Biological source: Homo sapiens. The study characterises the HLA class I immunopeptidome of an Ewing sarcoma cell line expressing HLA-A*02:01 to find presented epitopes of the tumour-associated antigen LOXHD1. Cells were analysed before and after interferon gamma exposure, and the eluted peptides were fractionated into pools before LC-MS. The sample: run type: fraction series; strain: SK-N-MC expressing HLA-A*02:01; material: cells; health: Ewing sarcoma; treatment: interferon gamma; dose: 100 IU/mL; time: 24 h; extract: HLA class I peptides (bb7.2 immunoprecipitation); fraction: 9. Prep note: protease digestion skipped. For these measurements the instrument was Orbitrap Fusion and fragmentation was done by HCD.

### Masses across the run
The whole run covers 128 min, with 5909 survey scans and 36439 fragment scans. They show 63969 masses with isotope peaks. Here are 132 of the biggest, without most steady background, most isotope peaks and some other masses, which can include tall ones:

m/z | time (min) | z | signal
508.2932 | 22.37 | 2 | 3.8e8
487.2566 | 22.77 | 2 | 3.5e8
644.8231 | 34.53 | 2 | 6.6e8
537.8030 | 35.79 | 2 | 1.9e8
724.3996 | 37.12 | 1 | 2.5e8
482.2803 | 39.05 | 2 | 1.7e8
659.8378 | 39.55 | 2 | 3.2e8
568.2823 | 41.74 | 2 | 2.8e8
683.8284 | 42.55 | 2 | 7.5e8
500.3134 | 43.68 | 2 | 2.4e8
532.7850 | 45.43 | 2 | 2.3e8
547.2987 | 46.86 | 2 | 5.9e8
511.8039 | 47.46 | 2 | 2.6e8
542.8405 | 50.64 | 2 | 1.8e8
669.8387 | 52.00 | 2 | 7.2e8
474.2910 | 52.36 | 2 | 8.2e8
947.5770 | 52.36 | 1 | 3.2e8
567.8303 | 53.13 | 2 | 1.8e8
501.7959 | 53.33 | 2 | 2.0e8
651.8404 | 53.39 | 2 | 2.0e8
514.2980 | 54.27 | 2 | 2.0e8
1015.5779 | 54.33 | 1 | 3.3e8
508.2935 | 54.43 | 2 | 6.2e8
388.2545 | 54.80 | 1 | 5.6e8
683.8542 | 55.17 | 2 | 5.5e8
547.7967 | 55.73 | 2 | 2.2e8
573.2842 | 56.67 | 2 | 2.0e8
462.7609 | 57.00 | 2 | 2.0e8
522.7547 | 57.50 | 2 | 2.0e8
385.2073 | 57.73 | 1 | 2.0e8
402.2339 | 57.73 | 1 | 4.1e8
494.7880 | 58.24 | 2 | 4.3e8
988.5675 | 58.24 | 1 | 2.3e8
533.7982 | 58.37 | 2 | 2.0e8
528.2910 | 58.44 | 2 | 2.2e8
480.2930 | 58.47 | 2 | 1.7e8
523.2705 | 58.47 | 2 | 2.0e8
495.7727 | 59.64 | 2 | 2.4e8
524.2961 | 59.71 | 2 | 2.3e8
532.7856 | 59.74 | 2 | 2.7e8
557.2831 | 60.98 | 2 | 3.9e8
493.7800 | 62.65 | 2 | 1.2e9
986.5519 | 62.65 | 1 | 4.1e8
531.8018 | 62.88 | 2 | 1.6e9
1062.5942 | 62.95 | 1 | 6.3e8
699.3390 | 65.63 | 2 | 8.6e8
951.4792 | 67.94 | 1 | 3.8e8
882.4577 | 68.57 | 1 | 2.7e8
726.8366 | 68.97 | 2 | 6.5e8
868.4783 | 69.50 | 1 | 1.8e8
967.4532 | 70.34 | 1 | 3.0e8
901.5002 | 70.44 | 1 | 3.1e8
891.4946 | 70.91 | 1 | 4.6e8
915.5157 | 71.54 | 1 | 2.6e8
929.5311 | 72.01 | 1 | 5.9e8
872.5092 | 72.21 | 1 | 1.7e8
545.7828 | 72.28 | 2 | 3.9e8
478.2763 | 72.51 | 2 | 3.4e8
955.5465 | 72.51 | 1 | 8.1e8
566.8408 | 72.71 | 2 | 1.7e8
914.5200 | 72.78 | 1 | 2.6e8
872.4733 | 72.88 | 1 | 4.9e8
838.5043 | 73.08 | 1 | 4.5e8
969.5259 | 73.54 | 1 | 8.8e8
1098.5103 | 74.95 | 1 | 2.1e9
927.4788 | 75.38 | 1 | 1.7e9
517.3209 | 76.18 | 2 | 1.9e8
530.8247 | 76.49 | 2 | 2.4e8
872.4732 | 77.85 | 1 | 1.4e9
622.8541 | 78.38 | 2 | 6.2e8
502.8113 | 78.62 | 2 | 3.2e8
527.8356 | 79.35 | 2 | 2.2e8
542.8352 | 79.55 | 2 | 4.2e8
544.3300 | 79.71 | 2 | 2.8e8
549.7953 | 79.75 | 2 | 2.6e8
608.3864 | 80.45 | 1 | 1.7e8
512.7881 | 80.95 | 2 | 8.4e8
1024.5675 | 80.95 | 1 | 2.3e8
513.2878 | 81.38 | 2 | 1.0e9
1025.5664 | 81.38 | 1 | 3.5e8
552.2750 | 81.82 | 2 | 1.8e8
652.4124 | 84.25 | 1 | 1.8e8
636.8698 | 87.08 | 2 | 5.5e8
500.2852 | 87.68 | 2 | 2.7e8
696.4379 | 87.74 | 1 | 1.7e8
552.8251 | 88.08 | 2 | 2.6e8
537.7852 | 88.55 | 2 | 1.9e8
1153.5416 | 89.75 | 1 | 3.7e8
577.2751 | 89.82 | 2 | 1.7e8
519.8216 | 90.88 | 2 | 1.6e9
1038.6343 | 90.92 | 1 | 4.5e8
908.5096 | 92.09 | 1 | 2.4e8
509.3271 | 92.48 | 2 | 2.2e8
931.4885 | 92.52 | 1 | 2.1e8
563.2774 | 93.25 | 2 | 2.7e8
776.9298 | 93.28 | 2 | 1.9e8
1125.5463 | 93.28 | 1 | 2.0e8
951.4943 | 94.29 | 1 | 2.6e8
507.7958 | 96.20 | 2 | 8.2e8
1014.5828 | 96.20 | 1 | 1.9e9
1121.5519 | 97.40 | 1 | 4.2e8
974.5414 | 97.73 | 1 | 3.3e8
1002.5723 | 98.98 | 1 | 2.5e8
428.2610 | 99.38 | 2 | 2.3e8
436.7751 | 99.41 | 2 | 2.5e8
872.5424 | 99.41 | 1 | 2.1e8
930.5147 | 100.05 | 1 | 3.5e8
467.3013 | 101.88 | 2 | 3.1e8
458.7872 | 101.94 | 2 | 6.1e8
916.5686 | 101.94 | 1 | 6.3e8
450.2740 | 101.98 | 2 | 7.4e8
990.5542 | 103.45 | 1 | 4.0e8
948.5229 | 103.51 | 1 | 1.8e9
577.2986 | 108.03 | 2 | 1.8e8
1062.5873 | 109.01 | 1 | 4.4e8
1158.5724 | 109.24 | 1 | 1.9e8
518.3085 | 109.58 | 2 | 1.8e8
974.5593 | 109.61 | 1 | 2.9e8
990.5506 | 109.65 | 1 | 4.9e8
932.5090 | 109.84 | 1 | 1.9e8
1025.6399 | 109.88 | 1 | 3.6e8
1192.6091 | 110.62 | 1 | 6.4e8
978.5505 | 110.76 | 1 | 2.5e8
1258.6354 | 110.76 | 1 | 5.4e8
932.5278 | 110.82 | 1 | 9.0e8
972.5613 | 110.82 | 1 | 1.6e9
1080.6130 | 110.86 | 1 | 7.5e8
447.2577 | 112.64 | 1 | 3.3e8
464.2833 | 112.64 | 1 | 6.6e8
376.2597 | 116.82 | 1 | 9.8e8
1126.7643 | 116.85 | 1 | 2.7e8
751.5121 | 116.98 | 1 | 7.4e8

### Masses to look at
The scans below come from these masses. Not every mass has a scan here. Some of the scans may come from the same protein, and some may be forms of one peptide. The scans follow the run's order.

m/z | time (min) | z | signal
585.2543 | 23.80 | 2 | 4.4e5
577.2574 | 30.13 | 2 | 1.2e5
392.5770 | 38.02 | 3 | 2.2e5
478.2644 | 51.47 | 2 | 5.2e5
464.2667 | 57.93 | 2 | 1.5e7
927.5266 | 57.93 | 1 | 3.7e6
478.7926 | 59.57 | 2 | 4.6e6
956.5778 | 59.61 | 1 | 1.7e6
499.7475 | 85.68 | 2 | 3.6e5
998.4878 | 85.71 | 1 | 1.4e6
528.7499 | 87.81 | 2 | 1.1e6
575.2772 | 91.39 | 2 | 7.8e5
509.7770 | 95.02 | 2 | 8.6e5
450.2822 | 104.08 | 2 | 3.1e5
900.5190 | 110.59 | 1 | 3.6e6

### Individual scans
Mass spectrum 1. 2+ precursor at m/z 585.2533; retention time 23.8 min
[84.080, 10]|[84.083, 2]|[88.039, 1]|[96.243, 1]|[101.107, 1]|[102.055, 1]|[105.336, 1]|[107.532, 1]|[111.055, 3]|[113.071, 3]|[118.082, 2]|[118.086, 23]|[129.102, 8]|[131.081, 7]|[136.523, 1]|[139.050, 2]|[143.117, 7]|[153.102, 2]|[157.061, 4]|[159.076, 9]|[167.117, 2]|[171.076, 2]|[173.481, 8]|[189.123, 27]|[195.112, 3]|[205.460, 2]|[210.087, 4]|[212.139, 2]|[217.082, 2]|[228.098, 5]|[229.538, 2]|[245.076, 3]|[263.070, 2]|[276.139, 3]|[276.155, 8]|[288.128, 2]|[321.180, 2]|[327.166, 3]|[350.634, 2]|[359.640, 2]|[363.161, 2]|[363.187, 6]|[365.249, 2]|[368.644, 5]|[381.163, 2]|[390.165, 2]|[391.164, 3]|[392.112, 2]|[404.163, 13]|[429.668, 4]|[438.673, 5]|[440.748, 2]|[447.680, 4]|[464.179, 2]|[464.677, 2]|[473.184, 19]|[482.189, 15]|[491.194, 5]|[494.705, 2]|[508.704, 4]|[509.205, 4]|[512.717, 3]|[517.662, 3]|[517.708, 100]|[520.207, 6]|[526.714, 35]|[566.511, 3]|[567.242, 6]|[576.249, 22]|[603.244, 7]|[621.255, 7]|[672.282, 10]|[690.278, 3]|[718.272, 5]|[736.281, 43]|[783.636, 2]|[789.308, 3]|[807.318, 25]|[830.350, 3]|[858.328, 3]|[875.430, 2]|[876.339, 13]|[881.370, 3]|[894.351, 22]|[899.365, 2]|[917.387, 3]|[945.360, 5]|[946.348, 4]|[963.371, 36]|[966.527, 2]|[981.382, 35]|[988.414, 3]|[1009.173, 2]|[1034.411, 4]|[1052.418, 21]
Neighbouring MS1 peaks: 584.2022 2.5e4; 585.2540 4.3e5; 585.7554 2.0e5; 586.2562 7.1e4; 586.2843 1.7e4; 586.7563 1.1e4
Peaks accounted for:
118.09	y1
189.12	y2
276.16	y3
363.19	y4
276.14	b2
391.16	b3
520.21	b4
621.26	b5
736.28	b6
368.64	b6^2
807.32	b7
404.16	b7^2
894.35	b8
447.68	b8^2
981.38	b9
491.19	b9^2
1052.42	b10
526.71	b10^2
212.14	b2-CH4SO
327.17	b3-CH4SO
603.24	b5-H2O
672.28	b6-CH4SO
718.27	b6-H2O
359.64	b6-H2O^2
789.31	b7-H2O
830.35	b8-CH4SO
876.34	b8-H2O
438.67	b8-H2O^2
917.39	b9-CH4SO
963.37	b9-H2O
482.19	b9-H2O^2
1034.41	b10-H2O
517.71	b10-H2O^2
101.11	a1
576.25	parent-H2O^2
131.08	int. AS-CO
159.08	int. AS
217.08	int. TD
245.08	int. DE
263.07	int. M[+15.9949]D
392.11	int. M[+15.9949]DE
84.08	imm(K-NH3)
88.04	imm(D)
102.06	imm(E)
Best hit: KM[+15.9949]DETDASSAV [99%]
Source protein: TAR DNA-binding protein 43 (TARDBP, Q13148)

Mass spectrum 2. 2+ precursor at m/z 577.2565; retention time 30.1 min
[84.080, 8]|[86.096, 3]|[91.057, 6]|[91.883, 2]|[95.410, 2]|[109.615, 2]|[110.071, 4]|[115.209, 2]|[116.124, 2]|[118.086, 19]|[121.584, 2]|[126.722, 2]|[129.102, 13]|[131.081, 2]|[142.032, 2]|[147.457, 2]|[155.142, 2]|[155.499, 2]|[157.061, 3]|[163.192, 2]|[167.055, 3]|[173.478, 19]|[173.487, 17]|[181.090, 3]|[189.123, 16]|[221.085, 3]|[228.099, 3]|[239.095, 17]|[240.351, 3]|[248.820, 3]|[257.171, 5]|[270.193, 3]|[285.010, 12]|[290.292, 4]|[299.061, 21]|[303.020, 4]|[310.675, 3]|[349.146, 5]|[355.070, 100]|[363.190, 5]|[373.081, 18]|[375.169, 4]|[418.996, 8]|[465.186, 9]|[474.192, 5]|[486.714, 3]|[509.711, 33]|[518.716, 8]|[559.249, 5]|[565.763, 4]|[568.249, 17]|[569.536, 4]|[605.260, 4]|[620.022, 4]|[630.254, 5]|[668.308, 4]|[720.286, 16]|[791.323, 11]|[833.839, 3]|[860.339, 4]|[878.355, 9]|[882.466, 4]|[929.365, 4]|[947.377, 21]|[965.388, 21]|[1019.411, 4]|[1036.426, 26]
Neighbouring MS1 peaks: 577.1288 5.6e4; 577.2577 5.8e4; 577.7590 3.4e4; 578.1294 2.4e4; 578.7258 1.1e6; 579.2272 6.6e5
Compared with scan 1, the neutral mass is about 15.99 Da lighter. Shared peaks include that scan's y1, y2 and y4. Moved by the same mass: that scan's b3 to 375.17, b5 to 605.26, b6 to 720.29, b7 to 791.32, b8 to 878.36.
Peaks accounted for:
118.09	y1
189.12	y2
363.19	y4
375.17	b3
605.26	b5
720.29	b6
791.32	b7
878.36	b8
965.39	b9
1036.43	b10
518.72	b10^2
860.34	b8-H2O
947.38	b9-H2O
474.19	b9-H2O^2
509.71	b10-H2O^2
568.25	parent-H2O^2
84.08	imm(K-NH3)
Best hit: KMDETDASSAV [99%]
Source protein: TAR DNA-binding protein 43 (TARDBP, Q13148)

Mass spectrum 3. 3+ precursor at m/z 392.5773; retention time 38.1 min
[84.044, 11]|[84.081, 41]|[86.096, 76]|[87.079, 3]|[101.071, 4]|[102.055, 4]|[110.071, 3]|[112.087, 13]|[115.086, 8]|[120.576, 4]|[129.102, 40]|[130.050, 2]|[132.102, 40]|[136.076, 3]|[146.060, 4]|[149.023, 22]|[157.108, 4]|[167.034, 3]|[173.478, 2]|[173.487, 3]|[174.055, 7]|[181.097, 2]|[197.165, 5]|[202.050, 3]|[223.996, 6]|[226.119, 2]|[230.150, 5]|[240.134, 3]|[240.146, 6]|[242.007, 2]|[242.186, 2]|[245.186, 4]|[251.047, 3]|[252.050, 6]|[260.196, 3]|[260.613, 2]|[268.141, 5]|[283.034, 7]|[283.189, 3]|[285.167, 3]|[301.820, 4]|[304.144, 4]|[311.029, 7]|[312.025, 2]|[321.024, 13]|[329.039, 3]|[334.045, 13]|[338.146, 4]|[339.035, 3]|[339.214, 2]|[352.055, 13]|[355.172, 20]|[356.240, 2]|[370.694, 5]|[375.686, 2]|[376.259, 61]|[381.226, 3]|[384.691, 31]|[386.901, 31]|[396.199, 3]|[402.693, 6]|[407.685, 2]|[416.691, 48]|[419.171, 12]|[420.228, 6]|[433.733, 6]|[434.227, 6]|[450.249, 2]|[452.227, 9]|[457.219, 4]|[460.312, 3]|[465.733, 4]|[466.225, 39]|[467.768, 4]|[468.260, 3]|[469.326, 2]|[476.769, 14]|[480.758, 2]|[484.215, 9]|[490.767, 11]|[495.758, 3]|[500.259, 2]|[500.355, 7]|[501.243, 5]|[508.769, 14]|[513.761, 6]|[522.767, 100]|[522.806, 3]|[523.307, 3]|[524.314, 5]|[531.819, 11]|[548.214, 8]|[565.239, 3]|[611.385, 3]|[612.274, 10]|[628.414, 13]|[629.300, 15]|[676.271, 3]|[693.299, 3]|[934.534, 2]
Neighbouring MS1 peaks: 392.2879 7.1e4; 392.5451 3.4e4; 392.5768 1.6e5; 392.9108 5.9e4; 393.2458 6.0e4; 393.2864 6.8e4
Peaks accounted for: no ion series assigned
Best hit: no reliable match

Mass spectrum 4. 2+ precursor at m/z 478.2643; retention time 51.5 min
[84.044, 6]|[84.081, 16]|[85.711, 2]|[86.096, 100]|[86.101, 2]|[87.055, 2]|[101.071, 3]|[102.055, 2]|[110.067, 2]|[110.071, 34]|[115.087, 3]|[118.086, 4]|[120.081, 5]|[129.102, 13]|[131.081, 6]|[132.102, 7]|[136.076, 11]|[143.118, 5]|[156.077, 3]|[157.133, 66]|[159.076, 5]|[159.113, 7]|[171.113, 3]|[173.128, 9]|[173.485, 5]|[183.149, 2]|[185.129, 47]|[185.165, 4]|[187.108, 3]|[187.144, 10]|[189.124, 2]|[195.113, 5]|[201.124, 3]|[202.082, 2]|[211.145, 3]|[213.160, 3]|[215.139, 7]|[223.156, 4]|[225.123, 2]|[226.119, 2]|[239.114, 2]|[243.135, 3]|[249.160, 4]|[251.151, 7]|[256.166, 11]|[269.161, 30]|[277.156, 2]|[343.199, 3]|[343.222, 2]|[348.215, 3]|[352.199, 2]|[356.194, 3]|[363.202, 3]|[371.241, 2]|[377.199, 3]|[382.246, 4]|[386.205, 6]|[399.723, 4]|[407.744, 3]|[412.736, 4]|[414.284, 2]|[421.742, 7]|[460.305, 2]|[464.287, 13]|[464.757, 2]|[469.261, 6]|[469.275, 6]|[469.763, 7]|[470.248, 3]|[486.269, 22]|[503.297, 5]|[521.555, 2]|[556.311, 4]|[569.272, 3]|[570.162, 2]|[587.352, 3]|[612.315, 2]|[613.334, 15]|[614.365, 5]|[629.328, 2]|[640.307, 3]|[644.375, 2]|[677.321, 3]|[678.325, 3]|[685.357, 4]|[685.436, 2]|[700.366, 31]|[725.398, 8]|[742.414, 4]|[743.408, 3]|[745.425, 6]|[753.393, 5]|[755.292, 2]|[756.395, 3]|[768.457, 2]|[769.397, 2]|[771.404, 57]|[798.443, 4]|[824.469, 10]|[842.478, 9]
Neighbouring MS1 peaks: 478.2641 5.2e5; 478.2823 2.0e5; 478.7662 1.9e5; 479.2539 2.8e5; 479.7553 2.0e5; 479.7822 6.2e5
Peaks accounted for:
132.10	y1
269.16	y2
382.25	y3
469.28	y4
556.31	y5
613.33	y6
700.37	y7
771.40	y8
386.21	y8^2
185.13	b2
256.17	b3
343.20	b4
251.15	y2-H2O
753.39	y8-H2O
377.20	y8-H2O^2
157.13	a2
469.26	parent-H2O^2
131.08	int. AS-CO
159.08	int. AS
173.13	int. SI-CO
201.12	int. SI
86.10	imm(L/I)
110.07	imm(H)
469.76	parent-H2O^2 iso1
Best hit: ALASGSSIHL [99%]
Source protein: Transducin beta-like protein 2 (TBL2, Q9Y4P3)

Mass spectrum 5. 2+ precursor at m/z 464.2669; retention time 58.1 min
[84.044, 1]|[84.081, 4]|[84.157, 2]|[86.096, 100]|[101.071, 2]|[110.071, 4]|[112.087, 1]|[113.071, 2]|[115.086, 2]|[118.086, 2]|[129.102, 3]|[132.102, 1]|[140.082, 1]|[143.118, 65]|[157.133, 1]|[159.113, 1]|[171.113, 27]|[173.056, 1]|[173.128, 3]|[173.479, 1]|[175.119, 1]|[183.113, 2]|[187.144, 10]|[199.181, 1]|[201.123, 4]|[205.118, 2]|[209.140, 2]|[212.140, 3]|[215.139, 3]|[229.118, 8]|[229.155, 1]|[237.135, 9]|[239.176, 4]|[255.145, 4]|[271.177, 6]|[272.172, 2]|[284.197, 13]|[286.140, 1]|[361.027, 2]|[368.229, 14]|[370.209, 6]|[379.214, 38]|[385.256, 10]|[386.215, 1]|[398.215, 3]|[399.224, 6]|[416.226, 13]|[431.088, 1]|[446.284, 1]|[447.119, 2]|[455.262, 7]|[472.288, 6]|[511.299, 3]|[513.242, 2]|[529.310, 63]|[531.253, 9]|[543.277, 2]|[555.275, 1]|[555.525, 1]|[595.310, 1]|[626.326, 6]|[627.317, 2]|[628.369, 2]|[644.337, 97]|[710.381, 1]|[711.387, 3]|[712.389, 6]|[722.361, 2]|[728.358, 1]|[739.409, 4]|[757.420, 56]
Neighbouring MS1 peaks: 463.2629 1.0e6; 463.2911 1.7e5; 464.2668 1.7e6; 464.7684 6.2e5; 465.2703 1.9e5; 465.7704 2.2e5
Peaks accounted for:
132.10	y1
385.26	y3
472.29	y4
529.31	y5
644.34	y6
757.42	y7
379.21	y7^2
171.11	b2
284.20	b3
399.22	b4
543.28	b6
271.18	y2-NH3
368.23	y3-NH3
511.30	y5-H2O
626.33	y6-H2O
739.41	y7-H2O
370.21	y7-H2O^2
143.12	a2
455.26	parent-H2O^2
173.06	int. DG
201.12	int. ID-CO
229.12	int. ID
286.14	int. IDG
398.22	int. GSPR
86.10	imm(L/I)
112.09	imm(R-NH3)
Best hit: GIIDGSPRL [99%]
Source protein: Protein associated with UVRAG as autophagy enhancer (RUBCNL, Q9H714)

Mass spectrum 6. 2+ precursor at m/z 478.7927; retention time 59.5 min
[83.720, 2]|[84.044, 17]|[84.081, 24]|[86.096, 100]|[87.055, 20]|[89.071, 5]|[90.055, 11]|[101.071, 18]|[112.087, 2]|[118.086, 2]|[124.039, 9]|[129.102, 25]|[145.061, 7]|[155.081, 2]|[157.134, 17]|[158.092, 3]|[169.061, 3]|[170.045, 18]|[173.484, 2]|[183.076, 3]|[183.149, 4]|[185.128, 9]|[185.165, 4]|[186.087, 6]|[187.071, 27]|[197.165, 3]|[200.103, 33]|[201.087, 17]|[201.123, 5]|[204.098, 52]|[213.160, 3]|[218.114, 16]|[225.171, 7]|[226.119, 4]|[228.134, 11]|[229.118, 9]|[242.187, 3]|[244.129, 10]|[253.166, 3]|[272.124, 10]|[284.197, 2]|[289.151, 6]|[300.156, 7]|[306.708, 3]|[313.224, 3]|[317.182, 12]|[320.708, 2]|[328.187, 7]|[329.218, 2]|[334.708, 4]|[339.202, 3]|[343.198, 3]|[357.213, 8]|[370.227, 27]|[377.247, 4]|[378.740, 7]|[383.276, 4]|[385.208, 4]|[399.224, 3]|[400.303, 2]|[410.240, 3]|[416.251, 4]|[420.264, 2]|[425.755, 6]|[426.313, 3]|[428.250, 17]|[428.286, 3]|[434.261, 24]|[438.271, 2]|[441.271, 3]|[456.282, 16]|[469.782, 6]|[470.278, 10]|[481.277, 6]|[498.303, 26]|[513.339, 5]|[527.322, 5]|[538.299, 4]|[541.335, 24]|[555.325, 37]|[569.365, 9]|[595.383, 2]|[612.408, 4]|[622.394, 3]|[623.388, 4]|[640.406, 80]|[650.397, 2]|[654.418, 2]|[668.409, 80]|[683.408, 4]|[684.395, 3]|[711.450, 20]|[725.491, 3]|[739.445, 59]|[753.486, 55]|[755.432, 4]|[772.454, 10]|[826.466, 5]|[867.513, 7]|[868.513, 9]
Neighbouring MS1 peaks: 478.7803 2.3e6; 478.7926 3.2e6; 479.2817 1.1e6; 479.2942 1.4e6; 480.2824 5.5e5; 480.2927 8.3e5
Peaks accounted for:
90.06	y1
204.10	y2
317.18	y3
416.25	y4
772.45	y7
185.13	b2
313.22	b3
428.25	b4
541.34	b5
640.41	b6
320.71	b6^2
753.49	b7
377.25	b7^2
186.09	y2-H2O
187.07	y2-NH3
300.16	y3-NH3
399.22	y4-NH3
755.43	y7-NH3
868.51	y8-NH3
410.24	b4-H2O
622.39	b6-H2O
425.76	b8-NH3^2
157.13	a2
513.34	a5
612.41	a6
725.49	a7
469.78	parent-H2O^2
470.28	parent-NH3^2
185.17	int. IV-CO
201.12	int. DI-CO
213.16	int. IV
228.13	int. IN
229.12	int. DI
242.19	int. LK
244.13	int. KD
328.19	int. DIV
357.21	int. LKD
441.27	int. DIVI
456.28	int. KDIV
84.08	imm(K-NH3)
86.10	imm(L/I)
87.06	imm(N)
Best hit: ALKDIVINA [99%]
Source protein: Aminoacyl tRNA synthase complex-interacting multifunctional protein 2 (AIMP2, Q13155)

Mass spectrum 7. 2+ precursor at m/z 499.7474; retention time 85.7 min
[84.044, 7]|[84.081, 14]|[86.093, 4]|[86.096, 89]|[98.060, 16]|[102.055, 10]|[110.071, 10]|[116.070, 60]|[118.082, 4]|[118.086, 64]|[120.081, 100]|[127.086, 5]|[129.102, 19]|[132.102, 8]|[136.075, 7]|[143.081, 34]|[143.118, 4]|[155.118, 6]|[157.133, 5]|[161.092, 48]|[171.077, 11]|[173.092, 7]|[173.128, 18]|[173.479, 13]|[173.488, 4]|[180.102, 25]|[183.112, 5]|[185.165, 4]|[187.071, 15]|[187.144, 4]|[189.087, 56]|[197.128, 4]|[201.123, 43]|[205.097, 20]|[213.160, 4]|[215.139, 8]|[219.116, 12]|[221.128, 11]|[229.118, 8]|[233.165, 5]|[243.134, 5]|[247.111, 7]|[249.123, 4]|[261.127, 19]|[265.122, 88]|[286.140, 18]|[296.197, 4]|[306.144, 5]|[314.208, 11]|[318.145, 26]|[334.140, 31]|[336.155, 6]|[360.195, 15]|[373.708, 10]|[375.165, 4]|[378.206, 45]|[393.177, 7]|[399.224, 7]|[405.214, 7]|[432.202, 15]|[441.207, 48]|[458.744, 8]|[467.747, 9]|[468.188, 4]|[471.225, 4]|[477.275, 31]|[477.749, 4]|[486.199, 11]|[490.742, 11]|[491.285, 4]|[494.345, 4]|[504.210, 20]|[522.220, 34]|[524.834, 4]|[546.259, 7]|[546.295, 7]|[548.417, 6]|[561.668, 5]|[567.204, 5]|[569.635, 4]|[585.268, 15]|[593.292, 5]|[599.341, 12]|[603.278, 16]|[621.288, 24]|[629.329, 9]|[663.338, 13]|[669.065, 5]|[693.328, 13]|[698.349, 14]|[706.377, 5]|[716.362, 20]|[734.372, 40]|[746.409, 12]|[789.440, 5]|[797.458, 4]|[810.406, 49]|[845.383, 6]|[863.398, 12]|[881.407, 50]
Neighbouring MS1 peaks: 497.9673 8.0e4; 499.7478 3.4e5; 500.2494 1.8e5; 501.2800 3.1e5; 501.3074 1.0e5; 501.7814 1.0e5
Peaks accounted for:
118.09	y1
265.12	y2
378.21	y3
477.28	y4
663.34	y6
810.41	y7
189.09	b2
336.16	b3
393.18	b4
522.22	b5
621.29	b6
734.37	b7
881.41	b8
201.12	y2-CH4SO
247.11	y2-H2O
314.21	y3-CH4SO
360.20	y3-H2O
599.34	y6-CH4SO
746.41	y7-CH4SO
171.08	b2-H2O
318.15	b3-H2O
375.17	b4-H2O
504.21	b5-H2O
603.28	b6-H2O
716.36	b7-H2O
863.40	b8-H2O
161.09	a2
593.29	a6
706.38	a7
467.75	parent-CH4SO^2
490.74	parent-H2O^2
185.17	int. VL-CO
187.07	int. GE
205.10	int. FG
213.16	int. VL
221.13	int. TF-CO
229.12	int. EV
249.12	int. TF
261.13	int. LM[+15.9949]
286.14	int. GEV
306.14	int. TFG
334.14	int. FGE
399.22	int. GEVL
84.04	imm(E-H2O)
86.10	imm(L/I)
102.06	imm(E)
120.08	imm(F)
Best hit: STFGEVLM[+15.9949]V [99%]
Source protein: TAR DNA-binding protein 43 (TARDBP, Q13148)

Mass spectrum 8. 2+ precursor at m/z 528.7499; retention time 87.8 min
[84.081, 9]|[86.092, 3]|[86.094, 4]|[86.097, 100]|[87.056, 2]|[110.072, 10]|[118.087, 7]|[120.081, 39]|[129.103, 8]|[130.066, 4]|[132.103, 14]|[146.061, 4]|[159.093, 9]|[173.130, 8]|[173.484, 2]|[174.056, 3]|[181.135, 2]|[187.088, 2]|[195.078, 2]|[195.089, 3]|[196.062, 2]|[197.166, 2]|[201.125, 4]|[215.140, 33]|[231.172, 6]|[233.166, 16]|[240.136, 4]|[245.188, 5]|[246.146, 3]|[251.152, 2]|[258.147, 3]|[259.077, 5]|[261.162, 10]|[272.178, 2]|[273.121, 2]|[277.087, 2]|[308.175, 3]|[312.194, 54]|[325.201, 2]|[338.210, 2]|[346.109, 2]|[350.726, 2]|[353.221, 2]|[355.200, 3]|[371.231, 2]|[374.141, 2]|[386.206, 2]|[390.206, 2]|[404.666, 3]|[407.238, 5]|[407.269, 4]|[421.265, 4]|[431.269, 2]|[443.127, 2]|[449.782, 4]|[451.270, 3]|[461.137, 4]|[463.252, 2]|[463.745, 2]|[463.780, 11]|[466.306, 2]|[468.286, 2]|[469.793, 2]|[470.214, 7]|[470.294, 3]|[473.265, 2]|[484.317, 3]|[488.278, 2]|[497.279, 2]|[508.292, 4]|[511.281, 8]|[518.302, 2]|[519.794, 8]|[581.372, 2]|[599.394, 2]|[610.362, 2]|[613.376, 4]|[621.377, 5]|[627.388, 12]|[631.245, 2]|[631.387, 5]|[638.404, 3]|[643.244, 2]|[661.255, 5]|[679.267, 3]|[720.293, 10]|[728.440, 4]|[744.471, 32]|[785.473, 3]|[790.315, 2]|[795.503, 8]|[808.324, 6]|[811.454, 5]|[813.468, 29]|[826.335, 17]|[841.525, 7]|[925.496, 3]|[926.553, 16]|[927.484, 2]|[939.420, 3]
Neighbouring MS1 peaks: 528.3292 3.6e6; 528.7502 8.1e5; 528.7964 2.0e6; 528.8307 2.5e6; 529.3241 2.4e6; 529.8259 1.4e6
Peaks accounted for:
118.09	y1
231.17	y2
277.09	b2
679.27	b6
826.34	b7
939.42	b8
259.08	b2-H2O
346.11	b3-H2O
461.14	b4-H2O
661.26	b6-H2O
808.32	b7-H2O
86.10	imm(L/I)
120.08	imm(F)
Best hit: EM[+15.9949]SDVTFLV [75%]; another sequence or form [25%]
Source protein: Ankyrin repeat and BTB/POZ domain-containing protein 2 (ABTB2, Q8N961) (or a close relative), if the peptide is right
Probably mixed in: FLEKLLPPV (2+, m/z 528.33): y2 215.14, b2 261.16, y3 312.19, b3 390.21, b4 518.30, b5 631.39, b6 744.47, y7 795.50, b7 841.53

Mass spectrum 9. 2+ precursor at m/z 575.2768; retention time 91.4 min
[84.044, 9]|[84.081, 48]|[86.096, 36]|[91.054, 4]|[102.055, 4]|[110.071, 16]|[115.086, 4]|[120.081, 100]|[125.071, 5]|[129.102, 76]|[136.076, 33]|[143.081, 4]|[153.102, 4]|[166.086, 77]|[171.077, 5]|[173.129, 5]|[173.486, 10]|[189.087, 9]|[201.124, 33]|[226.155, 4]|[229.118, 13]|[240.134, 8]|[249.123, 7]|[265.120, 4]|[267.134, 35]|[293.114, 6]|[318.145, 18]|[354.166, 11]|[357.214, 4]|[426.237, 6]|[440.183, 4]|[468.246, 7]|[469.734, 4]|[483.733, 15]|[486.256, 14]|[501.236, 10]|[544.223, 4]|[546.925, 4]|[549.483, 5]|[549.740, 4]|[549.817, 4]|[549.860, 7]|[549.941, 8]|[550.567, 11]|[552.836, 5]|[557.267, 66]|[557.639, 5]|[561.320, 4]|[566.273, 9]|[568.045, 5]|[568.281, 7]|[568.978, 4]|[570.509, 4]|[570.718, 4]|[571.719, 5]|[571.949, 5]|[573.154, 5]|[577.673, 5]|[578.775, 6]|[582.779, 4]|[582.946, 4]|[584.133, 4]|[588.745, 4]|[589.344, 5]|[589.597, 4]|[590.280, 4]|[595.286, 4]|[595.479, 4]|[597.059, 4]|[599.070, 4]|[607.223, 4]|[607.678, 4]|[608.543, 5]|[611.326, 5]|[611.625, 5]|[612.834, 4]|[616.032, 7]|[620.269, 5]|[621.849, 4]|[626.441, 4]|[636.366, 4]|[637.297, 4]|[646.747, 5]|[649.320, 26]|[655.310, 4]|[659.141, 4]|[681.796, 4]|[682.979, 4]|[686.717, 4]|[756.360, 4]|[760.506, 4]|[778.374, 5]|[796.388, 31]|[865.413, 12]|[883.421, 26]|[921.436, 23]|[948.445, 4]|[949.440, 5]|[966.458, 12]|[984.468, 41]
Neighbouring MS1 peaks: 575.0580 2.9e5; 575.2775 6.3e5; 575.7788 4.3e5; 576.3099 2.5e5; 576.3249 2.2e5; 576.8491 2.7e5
Peaks accounted for:
166.09	y1
267.13	y2
354.17	y3
501.24	y4
921.44	y7
229.12	b2
357.21	b3
486.26	b4
649.32	b5
796.39	b6
883.42	b7
984.47	b8
249.12	y2-H2O
468.25	b4-H2O
778.37	b6-H2O
865.41	b7-H2O
966.46	b8-H2O
483.73	b8-H2O^2
201.12	a2
566.27	parent-H2O^2
171.08	int. ST-H2O
189.09	int. ST
265.12	int. EY-CO
293.11	int. EY
440.18	int. EYF
568.28	int. KEYF
84.04	imm(E-H2O)
84.08	imm(K-NH3)
86.10	imm(L/I)
102.06	imm(E)
120.08	imm(F)
136.08	imm(Y)
Best hit: DLKEYFSTF [99%]
Source protein: TAR DNA-binding protein 43 (TARDBP, Q13148)

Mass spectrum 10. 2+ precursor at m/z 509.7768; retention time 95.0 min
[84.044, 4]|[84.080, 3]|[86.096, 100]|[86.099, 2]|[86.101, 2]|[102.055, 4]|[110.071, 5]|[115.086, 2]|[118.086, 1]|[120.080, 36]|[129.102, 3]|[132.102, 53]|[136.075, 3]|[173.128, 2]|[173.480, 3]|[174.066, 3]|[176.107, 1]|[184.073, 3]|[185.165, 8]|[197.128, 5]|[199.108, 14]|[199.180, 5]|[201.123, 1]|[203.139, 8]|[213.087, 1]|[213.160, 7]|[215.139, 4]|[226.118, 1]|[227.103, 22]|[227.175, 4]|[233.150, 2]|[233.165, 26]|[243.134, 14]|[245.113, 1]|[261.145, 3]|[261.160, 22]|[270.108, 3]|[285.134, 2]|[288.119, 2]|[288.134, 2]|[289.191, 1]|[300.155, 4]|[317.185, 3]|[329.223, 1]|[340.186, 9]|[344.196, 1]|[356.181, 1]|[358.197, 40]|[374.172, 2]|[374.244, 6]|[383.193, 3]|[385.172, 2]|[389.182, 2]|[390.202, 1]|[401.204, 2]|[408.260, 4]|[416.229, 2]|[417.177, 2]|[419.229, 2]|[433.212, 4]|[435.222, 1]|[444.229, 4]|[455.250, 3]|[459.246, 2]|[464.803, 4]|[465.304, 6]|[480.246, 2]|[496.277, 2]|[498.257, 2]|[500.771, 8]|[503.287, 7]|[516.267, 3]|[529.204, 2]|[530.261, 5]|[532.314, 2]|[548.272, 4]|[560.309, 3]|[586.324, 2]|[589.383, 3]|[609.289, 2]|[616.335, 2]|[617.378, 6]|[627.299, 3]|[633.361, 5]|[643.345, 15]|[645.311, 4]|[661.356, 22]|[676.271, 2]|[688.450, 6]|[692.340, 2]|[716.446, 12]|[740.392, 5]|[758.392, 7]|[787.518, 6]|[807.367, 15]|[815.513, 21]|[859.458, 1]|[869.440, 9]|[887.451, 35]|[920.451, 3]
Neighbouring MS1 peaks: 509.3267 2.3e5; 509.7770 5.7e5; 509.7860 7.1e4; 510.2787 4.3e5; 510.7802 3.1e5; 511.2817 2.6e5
Peaks accounted for:
132.10	y1
261.15	y2
358.20	y3
459.25	y4
516.27	y5
645.31	y6
758.39	y7
261.16	b2
374.24	b3
503.29	b4
560.31	b5
661.36	b6
887.45	b8
243.13	y2-H2O
340.19	y3-H2O
498.26	y5-H2O
627.30	y6-H2O
643.35	b6-H2O
740.39	b7-H2O
869.44	b8-H2O
233.17	a2
532.31	a5
633.36	a6
859.46	a8
500.77	parent-H2O^2
199.11	int. TP
199.18	int. LL-CO
227.10	int. PE
227.18	int. LL
270.11	int. EGT-H2O
288.12	int. EGT
300.16	int. LEG
385.17	int. EGTP
401.20	int. LEGT
84.04	imm(E-H2O)
86.10	imm(L/I)
102.06	imm(E)
120.08	imm(F)
Best hit: FLLEGTPEI [99%]
Source protein: Conserved oligomeric Golgi complex subunit 3 (COG3, Q96JB2)

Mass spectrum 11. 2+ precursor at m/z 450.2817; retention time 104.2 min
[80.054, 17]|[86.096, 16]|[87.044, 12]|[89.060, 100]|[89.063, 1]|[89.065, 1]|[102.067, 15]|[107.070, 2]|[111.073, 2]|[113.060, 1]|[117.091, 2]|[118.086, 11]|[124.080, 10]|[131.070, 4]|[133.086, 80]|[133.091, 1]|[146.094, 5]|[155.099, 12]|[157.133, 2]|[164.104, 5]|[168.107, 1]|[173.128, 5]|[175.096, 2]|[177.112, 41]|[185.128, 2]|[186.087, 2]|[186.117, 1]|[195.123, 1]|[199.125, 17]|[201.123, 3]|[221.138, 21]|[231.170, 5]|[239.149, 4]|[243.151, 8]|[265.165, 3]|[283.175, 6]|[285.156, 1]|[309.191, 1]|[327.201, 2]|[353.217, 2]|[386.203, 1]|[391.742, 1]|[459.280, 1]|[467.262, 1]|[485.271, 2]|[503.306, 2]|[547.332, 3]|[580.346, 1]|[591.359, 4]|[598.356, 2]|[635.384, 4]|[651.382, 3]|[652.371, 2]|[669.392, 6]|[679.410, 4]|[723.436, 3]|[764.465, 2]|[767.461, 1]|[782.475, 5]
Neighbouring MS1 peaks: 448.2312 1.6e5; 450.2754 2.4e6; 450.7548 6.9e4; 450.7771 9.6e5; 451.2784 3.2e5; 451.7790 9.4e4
Peaks accounted for:
118.09	y1
231.17	y2
201.12	b2
386.20	b4
485.27	b5
598.36	b6
669.39	b7
782.48	b8
467.26	b5-H2O
580.35	b6-H2O
651.38	b7-H2O
652.37	b7-NH3
764.47	b8-H2O
173.13	a2
86.10	imm(L/I)
Best hit: SLGQVLALV [85%]; another sequence or form [15%]
Source protein: Transmembrane protein 234 (TMEM234, Q8WY98)

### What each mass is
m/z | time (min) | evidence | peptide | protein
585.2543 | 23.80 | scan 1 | KM[+15.9949]DETDASSAV | TARDBP
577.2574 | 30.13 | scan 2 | KMDETDASSAV | TARDBP
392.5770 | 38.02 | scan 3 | unknown | -
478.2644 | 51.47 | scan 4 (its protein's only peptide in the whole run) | ALASGSSIHL | TBL2 (rests on one peptide)
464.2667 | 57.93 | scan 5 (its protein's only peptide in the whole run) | GIIDGSPRL | RUBCNL (rests on one peptide)
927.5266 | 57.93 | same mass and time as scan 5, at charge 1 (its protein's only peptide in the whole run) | GIIDGSPRL | RUBCNL (rests on one peptide)
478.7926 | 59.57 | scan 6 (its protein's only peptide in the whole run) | ALKDIVINA | AIMP2 (rests on one peptide)
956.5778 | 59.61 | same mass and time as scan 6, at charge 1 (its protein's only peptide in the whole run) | ALKDIVINA | AIMP2 (rests on one peptide)
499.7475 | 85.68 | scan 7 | STFGEVLM[+15.9949]V | TARDBP
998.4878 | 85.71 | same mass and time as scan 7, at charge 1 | STFGEVLM[+15.9949]V | TARDBP
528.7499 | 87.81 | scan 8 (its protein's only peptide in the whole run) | EM[+15.9949]SDVTFLV (uncertain) | ABTB2 (or a close relative), if the peptide is right (rests on one peptide)
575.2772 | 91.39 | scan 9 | DLKEYFSTF | TARDBP
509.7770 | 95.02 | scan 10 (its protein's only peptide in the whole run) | FLLEGTPEI | COG3 (rests on one peptide)
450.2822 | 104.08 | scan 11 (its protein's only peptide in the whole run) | SLGQVLALV | TMEM234 (rests on one peptide)
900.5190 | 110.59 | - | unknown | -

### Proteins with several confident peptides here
- Scans 1, 2, 7 and 9: 3 peptides of TAR DNA-binding protein 43 (TARDBP, Q13148). These scans cover residues 84-94 and 119-133 of its 414 residues.